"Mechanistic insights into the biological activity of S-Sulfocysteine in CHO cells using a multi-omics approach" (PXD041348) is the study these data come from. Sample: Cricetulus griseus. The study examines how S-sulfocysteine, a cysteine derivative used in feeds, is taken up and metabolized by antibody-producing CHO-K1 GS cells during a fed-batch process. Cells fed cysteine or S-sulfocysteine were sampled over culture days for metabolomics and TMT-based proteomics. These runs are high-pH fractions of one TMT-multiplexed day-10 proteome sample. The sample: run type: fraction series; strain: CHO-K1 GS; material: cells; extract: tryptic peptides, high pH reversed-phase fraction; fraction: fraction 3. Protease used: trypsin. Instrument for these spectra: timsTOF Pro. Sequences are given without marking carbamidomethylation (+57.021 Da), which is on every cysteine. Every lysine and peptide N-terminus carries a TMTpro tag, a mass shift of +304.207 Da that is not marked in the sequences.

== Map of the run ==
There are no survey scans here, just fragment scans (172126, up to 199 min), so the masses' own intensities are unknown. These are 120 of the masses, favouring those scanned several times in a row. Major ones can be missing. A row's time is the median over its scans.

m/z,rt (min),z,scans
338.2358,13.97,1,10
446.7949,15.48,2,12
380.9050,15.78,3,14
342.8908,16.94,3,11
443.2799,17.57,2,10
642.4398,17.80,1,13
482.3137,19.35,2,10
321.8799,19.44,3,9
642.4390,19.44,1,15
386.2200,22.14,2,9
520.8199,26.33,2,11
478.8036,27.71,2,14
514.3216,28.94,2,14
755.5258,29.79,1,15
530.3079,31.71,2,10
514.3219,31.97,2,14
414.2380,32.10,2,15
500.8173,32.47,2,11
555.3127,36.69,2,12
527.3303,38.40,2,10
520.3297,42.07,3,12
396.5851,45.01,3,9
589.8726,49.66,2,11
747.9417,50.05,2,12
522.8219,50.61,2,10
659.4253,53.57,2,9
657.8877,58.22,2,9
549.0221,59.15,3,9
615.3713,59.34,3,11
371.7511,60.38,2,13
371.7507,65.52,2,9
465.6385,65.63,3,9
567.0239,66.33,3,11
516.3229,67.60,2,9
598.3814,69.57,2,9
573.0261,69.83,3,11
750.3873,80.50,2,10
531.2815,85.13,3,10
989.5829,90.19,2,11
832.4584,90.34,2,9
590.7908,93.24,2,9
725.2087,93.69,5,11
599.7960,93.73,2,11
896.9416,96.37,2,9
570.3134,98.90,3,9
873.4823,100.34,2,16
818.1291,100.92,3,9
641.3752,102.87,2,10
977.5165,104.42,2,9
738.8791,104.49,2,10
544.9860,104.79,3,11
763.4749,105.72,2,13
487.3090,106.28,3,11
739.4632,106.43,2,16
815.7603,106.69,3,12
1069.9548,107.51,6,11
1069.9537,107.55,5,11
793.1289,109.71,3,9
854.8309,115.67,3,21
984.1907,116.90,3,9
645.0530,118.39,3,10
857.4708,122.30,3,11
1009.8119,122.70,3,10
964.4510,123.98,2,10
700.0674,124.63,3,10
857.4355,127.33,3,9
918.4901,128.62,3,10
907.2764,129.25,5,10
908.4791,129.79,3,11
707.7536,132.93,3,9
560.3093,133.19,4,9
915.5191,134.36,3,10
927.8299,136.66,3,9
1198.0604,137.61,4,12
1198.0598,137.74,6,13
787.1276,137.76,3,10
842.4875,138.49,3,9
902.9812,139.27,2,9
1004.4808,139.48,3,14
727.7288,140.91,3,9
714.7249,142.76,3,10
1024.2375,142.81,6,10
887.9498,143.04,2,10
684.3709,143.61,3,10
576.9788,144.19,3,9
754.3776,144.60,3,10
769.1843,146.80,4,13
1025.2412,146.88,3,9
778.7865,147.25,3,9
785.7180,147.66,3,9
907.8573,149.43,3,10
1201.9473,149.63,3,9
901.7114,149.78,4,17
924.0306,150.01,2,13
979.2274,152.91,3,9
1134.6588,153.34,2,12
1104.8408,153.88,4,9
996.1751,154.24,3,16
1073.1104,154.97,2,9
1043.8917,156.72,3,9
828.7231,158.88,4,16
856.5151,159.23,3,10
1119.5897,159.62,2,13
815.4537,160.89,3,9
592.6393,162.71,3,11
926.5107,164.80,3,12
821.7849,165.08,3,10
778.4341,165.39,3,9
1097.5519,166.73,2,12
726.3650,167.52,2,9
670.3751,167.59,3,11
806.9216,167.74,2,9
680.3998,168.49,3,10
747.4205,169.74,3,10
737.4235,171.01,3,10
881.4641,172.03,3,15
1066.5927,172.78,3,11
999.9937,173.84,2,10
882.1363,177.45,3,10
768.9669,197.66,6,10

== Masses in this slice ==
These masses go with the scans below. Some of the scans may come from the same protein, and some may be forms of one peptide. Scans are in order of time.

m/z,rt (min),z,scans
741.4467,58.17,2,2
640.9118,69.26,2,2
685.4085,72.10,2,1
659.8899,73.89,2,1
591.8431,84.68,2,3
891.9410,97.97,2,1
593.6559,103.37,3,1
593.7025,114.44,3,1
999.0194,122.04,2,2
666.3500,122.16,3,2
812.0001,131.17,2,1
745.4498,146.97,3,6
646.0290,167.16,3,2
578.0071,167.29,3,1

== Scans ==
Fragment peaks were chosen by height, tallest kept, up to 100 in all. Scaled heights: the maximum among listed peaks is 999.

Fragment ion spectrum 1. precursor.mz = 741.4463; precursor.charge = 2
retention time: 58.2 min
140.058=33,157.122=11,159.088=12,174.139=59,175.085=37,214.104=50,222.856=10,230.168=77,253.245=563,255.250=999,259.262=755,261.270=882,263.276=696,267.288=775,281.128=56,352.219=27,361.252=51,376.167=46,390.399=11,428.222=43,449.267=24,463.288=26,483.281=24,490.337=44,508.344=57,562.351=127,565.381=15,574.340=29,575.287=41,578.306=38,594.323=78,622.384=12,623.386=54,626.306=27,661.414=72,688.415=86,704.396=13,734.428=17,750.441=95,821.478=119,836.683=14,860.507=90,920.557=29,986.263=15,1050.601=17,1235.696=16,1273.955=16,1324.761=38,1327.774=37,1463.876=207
Marked peaks: y2 = 508.344, y4 = 622.384, y5 = 750.441, y6 = 821.478, y7 = 920.557, b2 = 463.288, b3 = 562.351, b4 = 661.414, b6 = 860.507
Sequences that fit:
* GTVVAQGGGK (prob. 90%)
Protein: Protein unc-45 homolog A (Unc45a, A0A9J7FQL1)

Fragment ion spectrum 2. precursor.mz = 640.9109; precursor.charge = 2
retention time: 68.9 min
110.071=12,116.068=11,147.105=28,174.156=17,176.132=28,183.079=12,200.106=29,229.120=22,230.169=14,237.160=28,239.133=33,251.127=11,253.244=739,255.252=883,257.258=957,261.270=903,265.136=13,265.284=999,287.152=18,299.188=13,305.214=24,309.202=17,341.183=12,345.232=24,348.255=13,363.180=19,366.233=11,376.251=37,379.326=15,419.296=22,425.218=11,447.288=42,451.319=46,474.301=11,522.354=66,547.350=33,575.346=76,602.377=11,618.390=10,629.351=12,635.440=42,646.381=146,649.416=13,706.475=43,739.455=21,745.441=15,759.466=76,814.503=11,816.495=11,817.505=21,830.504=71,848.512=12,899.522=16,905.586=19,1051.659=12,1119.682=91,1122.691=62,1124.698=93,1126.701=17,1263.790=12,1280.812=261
Marked peaks: y1 = 451.319, y2 = 522.354, y3 = 635.440, y4 = 706.475, b1 = 376.251, b2 = 447.288, b3 = 575.346, b4 = 646.381, b5 = 759.466, b6 = 830.504, y4-NH3++ = 345.232, y5-NH3 = 817.505, b4-NH3 = 629.351, a1 = 348.255, a2 = 419.296, a3 = 547.350, a4 = 618.390, prec = 1280.812, whole tag = 305.214
Sequences that fit:
* AAQALAK (prob. 90%)
Protein: Protein unc-45 homolog A (Unc45a, A0A9J7FQL1)

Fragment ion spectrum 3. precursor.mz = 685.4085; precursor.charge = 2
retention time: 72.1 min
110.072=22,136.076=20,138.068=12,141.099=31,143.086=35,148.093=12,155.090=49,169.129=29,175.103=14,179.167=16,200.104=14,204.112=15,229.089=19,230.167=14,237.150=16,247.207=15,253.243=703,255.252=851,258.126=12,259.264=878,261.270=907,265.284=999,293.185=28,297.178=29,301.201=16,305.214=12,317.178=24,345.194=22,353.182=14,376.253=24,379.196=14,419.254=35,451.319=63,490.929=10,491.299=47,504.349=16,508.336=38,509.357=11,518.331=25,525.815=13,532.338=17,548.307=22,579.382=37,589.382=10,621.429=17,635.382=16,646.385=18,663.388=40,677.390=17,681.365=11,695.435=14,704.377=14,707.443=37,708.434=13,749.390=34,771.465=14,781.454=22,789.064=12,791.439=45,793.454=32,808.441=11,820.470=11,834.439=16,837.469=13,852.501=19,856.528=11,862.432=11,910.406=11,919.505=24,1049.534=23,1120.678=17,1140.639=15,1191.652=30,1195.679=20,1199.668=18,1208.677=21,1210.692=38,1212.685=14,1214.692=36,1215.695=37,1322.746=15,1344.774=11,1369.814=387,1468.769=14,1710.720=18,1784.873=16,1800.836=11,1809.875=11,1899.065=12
Marked peaks: y1 = 451.319, y2 = 508.336, y3 = 621.429, y4 = 781.454, y5 = 852.501, b1 = 376.253, b3 = 518.331, b5 = 749.390, b7 = 919.505, prec = 1369.814, whole tag = 305.214
Sequences that fit:
* AAAACLGK (prob. 90%)
Protein: Protein unc-45 homolog A (Unc45a, A0A9J7FQL1)

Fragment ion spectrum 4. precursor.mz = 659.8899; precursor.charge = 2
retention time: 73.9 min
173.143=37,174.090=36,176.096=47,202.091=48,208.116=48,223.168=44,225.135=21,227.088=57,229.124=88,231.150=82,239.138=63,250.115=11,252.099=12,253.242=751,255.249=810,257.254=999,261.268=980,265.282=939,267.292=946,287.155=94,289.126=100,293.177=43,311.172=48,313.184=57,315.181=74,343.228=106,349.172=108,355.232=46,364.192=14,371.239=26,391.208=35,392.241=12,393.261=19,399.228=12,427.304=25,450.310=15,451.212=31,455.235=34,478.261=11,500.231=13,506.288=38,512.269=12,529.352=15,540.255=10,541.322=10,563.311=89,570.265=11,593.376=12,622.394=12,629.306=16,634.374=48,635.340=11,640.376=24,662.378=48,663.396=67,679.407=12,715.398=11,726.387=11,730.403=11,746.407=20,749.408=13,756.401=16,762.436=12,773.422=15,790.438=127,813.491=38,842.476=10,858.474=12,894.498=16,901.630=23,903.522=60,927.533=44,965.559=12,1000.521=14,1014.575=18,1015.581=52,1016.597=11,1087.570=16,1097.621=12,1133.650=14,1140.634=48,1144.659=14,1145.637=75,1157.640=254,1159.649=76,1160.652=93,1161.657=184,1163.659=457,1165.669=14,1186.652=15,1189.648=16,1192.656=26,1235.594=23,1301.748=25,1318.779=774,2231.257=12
Marked peaks: y4 = 529.352, y7 = 813.491, y8 = 927.533, b1 = 392.241, b2 = 506.288, b3 = 563.311, b4 = 662.378, b5 = 790.438, b6 = 903.522, b7 = 1016.597, b8 = 1144.659, y3-NH3 = 399.228, y5-NH3 = 640.376, b5-NH3 = 773.422, a5 = 762.436, prec = 1318.779
Sequences that fit:
* SNGVQLLQR (prob. 90%)
Protein: Protein unc-45 homolog A (Unc45a, A0A9J7FQL1)

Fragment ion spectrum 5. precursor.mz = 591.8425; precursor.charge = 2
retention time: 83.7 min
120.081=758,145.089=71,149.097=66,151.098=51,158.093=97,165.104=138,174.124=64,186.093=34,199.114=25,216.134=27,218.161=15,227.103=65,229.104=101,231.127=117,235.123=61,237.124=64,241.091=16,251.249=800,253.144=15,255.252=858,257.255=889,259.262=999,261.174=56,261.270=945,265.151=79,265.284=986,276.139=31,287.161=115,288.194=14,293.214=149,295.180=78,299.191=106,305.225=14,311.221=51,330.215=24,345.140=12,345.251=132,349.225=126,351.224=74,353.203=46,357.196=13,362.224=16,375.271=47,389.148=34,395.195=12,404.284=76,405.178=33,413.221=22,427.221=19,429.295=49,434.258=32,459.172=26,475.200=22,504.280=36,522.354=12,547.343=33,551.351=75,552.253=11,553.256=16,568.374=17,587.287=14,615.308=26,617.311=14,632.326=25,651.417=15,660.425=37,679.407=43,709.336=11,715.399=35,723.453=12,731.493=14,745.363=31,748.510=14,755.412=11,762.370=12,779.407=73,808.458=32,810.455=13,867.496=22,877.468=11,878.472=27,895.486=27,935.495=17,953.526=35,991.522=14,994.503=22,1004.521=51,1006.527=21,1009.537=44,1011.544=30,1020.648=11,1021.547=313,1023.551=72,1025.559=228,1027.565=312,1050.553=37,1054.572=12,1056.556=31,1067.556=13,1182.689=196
Marked peaks: y4 = 504.280, y6 = 779.407, b1 = 404.284, b2 = 551.351, b3 = 679.407, b4 = 808.458, b5 = 895.486, y1-NH3 = 158.093, y5-NH3 = 615.308, y6-NH3 = 762.370, b5-H2O = 877.468, b5-NH3 = 878.472, a3 = 651.417, a5 = 867.496, prec = 1182.689, immonium F = 120.081
Sequences that fit:
* VFQESLR (prob. 60%)
* VFQESIR (prob. 30%)
I/L variants: identical fragment masses.
Protein: Protein unc-45 homolog A (Unc45a, A0A9J7FQL1)

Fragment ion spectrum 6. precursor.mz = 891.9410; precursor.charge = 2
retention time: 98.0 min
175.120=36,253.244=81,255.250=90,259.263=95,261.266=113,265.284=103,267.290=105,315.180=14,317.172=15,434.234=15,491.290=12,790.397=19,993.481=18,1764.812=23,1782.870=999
Marked peaks: y1 = 175.120, y4 = 434.234, y7 = 790.397, b1 = 491.290, b5 = 993.481, prec = 1782.870
Sequences that fit:
* WLCNDQIDASTR (prob. 90%)
Protein: Protein unc-45 homolog A (Unc45a, A0A9J7FQL1)

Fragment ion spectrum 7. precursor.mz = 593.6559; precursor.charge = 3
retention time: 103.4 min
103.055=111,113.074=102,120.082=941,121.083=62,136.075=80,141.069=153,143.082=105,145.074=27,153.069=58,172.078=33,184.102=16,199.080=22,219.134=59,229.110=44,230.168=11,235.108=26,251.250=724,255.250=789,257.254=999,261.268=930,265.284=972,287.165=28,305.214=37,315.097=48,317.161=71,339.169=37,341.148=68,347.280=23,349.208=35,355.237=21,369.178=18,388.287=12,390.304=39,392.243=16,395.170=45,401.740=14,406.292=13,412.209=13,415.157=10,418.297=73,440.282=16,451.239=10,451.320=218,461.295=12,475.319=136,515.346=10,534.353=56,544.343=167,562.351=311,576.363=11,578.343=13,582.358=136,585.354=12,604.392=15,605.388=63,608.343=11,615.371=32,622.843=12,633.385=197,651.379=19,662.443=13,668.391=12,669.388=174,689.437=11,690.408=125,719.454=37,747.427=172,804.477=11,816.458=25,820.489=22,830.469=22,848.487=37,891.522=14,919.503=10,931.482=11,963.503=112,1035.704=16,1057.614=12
Marked peaks: y1 = 451.320, y2 = 582.358, y3 = 669.388, y4 = 816.458, y5 = 931.482, b1 = 418.297, b2 = 475.319, b3 = 562.351, b4 = 633.385, b5 = 690.408, b6 = 747.427, b7 = 848.487, b8 = 963.503, y3-H2O = 651.379, b3-H2O = 544.343, b4-H2O = 615.371, b7-H2O = 830.469, a1 = 390.304, a3 = 534.353, a4 = 605.388, immonium F = 120.082, whole tag = 305.214
Sequences that fit:
* LGSAGGTDFSMK (prob. 99%)
Protein: Protein unc-45 homolog A (Unc45a, A0A9J7FQL1)

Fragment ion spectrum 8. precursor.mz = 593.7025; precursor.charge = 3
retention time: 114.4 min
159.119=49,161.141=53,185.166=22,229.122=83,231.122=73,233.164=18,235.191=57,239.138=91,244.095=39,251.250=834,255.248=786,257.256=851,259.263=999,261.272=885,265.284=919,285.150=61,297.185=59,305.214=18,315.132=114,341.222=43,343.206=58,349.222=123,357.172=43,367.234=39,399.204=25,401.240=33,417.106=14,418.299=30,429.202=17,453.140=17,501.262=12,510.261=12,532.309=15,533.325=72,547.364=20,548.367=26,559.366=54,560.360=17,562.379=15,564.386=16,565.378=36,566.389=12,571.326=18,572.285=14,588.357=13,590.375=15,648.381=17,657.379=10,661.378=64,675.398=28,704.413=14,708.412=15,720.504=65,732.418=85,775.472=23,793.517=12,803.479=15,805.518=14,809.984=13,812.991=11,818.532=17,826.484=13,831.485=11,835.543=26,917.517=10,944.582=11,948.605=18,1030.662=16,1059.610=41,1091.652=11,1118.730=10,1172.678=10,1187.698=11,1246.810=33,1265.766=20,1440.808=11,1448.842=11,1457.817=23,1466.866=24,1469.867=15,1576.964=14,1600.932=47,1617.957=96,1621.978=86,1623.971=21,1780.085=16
Marked peaks: y3 = 720.504, y4 = 835.543, y5 = 948.605, y7 = 1118.730, b1 = 418.299, b2 = 533.325, b3 = 661.378, b4 = 732.418, b5 = 831.485, b6 = 944.582, b7 = 1059.610, b8 = 1172.678, y6-NH3 = 1030.662, whole tag = 305.214
Sequences that fit:
* LDQAVLDLKR (prob. 90%)
Protein: Protein unc-45 homolog A (Unc45a, A0A9J7FQL1)

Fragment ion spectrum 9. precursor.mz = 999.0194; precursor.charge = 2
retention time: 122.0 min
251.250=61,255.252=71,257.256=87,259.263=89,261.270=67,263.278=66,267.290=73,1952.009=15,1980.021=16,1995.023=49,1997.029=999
Marked peaks: prec = 1997.029
Sequences that fit:
* LTITSNPEMTFPGER (prob. 60%)
Protein: Protein unc-45 homolog A (Unc45a, A0A9J7FQL1), if the peptide is right

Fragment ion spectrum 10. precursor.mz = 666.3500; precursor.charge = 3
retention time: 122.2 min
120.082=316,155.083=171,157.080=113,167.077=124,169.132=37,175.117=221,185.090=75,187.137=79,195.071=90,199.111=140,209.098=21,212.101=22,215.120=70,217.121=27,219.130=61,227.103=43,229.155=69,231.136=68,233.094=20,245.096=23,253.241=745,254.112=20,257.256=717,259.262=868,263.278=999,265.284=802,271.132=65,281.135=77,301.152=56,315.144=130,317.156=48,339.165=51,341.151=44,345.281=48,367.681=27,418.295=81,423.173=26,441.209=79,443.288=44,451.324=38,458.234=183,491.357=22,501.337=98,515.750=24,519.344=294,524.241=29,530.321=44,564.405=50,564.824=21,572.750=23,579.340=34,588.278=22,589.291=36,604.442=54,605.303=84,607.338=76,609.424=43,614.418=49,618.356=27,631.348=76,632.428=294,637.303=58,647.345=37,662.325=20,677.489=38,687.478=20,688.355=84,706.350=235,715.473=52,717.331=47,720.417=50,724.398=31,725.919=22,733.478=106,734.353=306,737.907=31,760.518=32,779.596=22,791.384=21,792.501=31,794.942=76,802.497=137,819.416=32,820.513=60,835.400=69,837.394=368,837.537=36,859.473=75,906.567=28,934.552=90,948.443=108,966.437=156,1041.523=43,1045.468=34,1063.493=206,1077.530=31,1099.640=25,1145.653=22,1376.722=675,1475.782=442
Marked peaks: y1 = 175.117, y4 = 458.234, y5 = 605.303, y6 = 706.350, y7 = 837.394, y8 = 966.437, y9 = 1063.493, b1 = 418.295, b2 = 519.344, b3 = 632.428, b4 = 733.478, b5 = 820.513, b6 = 934.552, y4-NH3 = 441.209, y5-NH3 = 588.278, y9-H2O = 1045.468, b2-H2O = 501.337, b3-H2O = 614.418, b4-H2O = 715.473, b5-H2O = 802.497, a2 = 491.357, a3 = 604.442, immonium F = 120.082
Sequences that fit:
* LTITSNPEMTFPGER (prob. 99%)
Protein: Protein unc-45 homolog A (Unc45a, A0A9J7FQL1)

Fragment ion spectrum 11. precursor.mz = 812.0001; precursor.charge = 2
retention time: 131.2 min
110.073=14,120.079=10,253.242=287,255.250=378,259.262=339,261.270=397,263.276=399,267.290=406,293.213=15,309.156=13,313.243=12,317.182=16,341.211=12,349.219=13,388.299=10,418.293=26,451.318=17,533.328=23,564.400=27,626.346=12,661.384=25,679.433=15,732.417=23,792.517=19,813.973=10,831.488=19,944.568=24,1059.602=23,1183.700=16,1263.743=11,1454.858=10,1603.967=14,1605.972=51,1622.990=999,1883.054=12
Relative to scan 8, this peptide measures about 156.10 Da lighter. Shared peaks include scan 8's b1, b2, b3, b4, b5, b6 and b7. Shifted by that mass: that scan's y3 to 564.400 (y2 here), y4 to 679.433 (y3 here), y5 to 792.517 (y4 here).
Marked peaks: y1 = 451.318, y2 = 564.400, y3 = 679.433, y4 = 792.517, b1 = 418.293, b2 = 533.328, b3 = 661.384, b4 = 732.417, b5 = 831.488, b6 = 944.568, b7 = 1059.602, prec = 1622.990
Sequences that fit:
* LDQAVLDLK (prob. 90%)
Protein: Protein unc-45 homolog A (Unc45a, A0A9J7FQL1)

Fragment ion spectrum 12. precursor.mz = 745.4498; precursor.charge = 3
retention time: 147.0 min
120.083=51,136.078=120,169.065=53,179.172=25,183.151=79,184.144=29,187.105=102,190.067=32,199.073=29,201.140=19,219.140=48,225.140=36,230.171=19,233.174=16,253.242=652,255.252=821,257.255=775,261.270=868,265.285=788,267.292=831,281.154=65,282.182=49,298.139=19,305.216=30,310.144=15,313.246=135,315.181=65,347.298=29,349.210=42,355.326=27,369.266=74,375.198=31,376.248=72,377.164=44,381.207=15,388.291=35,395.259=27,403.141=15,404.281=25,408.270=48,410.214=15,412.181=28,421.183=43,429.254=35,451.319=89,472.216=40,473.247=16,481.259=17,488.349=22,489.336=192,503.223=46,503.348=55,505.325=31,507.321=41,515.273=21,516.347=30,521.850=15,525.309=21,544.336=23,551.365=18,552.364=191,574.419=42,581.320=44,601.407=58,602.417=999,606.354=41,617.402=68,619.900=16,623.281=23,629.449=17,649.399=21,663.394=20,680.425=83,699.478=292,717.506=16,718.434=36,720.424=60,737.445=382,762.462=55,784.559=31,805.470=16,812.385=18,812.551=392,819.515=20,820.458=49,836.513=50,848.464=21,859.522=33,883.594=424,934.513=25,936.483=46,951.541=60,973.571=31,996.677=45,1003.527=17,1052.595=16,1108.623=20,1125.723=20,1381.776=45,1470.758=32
Marked peaks: y1 = 451.319, y2 = 552.364, y3 = 680.425, y4 = 737.445, y5 = 836.513, y6 = 951.541, y7 = 1052.595, b1 = 376.248, b2 = 489.336, b3 = 602.417, b4 = 699.478, b5 = 812.551, b6 = 883.594, b7 = 996.677, b8 = 1125.723, y3-NH3 = 663.394, y4-NH3 = 720.424, y6-NH3 = 934.513, a3 = 574.419, a5 = 784.559, internal-PLA = 282.182, whole tag = 305.216
Sequences that fit:
* ALLPLALEGTDVGQTK (prob. 99%)
Protein: Protein unc-45 homolog A (Unc45a, A0A9J7FQL1)

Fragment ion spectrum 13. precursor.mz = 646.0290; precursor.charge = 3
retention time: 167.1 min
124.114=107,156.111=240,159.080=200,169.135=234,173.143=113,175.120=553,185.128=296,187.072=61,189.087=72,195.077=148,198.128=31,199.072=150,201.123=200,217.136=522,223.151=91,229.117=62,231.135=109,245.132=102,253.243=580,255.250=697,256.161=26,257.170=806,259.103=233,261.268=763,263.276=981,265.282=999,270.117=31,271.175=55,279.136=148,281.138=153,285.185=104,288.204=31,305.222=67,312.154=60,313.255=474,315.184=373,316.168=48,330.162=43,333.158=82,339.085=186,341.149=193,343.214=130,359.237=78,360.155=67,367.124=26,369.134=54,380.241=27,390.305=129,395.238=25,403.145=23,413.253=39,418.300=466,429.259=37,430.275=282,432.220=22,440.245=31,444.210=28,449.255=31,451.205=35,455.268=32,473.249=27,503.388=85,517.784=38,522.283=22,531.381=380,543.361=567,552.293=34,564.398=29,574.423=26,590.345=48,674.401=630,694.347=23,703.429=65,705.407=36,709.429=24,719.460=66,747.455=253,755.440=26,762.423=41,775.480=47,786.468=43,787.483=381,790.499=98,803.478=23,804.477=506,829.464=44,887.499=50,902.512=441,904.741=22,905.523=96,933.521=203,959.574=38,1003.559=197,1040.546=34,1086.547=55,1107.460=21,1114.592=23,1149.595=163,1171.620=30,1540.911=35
Marked peaks: y1 = 175.120, y2 = 288.204, y3 = 359.237, y4 = 430.275, y5 = 543.361, y6 = 674.401, y7 = 787.483, y8 = 902.512, y9 = 1003.559, b1 = 418.300, b2 = 531.381, b4 = 747.455, b5 = 804.477, b6 = 933.521, b8 = 1149.595, y2-NH3 = 271.175, y4-NH3 = 413.253, y10-H2O = 1114.592, y11-H2O = 1171.620, y13-H2O++ = 694.347, b5-H2O = 786.468, a1 = 390.305, a2 = 503.388, a4 = 719.460, a6 = 905.523, internal-MLA = 316.168, internal-DTGE = 403.145
Sequences that fit:
* LLDTGETDLMLAALR (prob. 99%)
Protein: Protein unc-45 homolog A (Unc45a, A0A9J7FQL1)

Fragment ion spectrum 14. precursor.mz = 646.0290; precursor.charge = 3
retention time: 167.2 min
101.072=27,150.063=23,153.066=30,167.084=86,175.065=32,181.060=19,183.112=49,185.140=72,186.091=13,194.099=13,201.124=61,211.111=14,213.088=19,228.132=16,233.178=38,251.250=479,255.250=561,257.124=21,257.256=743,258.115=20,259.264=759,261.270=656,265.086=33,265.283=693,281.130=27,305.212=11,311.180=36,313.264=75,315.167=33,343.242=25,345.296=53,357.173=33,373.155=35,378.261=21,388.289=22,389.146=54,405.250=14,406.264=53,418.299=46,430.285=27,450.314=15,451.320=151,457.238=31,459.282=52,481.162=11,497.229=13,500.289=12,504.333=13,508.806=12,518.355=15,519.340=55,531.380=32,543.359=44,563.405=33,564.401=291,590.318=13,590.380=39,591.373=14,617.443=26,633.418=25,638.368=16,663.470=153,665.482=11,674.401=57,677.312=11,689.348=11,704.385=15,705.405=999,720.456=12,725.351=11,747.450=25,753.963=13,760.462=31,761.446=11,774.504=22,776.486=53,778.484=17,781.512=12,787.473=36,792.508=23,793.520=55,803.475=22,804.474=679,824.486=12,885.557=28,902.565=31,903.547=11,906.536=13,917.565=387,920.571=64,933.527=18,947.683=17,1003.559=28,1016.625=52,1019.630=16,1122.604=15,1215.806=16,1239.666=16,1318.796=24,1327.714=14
The same precursor as scan 13 and at about the same time. Recurring here: scan 13's b4, b5, b6, y4, y5, y6, y7 and y9.
Marked peaks: y4 = 430.285, y5 = 543.359, y6 = 674.401, y7 = 787.473, y9 = 1003.559, b1 = 418.299, b2 = 531.380, b4 = 747.450, b5 = 804.474, b6 = 933.527, a5 = 776.486, whole tag = 305.212
Sequences that fit:
* LLDTGETDLMLAALR (prob. 90%)
Protein: Protein unc-45 homolog A (Unc45a, A0A9J7FQL1)

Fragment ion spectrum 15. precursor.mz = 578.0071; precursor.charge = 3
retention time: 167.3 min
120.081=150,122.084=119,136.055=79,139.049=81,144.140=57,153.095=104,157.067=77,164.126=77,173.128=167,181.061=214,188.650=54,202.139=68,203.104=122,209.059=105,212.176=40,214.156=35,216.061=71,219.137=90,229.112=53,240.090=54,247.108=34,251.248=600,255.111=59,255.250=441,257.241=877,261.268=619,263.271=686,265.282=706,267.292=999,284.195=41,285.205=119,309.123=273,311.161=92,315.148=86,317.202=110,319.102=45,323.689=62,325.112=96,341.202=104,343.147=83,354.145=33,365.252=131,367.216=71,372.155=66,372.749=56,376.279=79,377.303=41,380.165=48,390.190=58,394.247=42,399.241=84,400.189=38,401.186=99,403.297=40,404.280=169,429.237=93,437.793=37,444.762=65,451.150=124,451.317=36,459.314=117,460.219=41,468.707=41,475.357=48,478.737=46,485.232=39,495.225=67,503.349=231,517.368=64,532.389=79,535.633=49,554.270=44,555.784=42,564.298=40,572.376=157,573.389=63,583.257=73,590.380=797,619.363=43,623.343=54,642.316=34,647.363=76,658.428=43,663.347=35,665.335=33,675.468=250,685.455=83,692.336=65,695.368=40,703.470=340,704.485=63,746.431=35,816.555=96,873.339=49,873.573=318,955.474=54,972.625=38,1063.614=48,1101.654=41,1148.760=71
Marked peaks: y2 = 219.137, b1 = 404.280, b2 = 503.349, b3 = 590.380, b4 = 703.470, b5 = 816.555, b6 = 873.573, b7 = 972.625, b3-H2O = 572.376, b4-H2O = 685.455, a2 = 475.357, a4 = 675.468
Sequences that fit:
* VVSILGVENQAVSL (prob. 99%)
Protein: Protein unc-45 homolog A (Unc45a, A0A9J7FQL1)

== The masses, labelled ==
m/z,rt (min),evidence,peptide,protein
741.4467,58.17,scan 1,GTVVAQGGGK,Unc45a
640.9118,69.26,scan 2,AAQALAK,Unc45a
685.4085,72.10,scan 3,AAAACLGK,Unc45a
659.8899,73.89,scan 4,SNGVQLLQR,Unc45a
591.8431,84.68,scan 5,VFQESLR (I or L uncertain),Unc45a
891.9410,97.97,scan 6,WLCNDQIDASTR,Unc45a
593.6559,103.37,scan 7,LGSAGGTDFSMK,Unc45a
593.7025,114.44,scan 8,LDQAVLDLKR,Unc45a
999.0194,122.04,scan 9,LTITSNPEMTFPGER (uncertain),"Unc45a, if the peptide is right"
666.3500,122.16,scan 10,LTITSNPEMTFPGER,Unc45a
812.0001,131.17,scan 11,LDQAVLDLK,Unc45a
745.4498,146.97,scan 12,ALLPLALEGTDVGQTK,Unc45a
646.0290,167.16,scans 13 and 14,LLDTGETDLMLAALR,Unc45a
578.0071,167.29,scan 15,VVSILGVENQAVSL,Unc45a

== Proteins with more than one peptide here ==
- Scans 1, 2, 3, 4, 5, 6, 7, 8, 10, 11, 12, 13, 14 and 15: 13 peptides of Protein unc-45 homolog A (Unc45a, A0A9J7FQL1). These scans cover residues 150-159, 169-175, 236-259, 284-297, 547-558, 575-586, 724-771 and 965-972 of its 986 residues. Scan 9 may belong here too.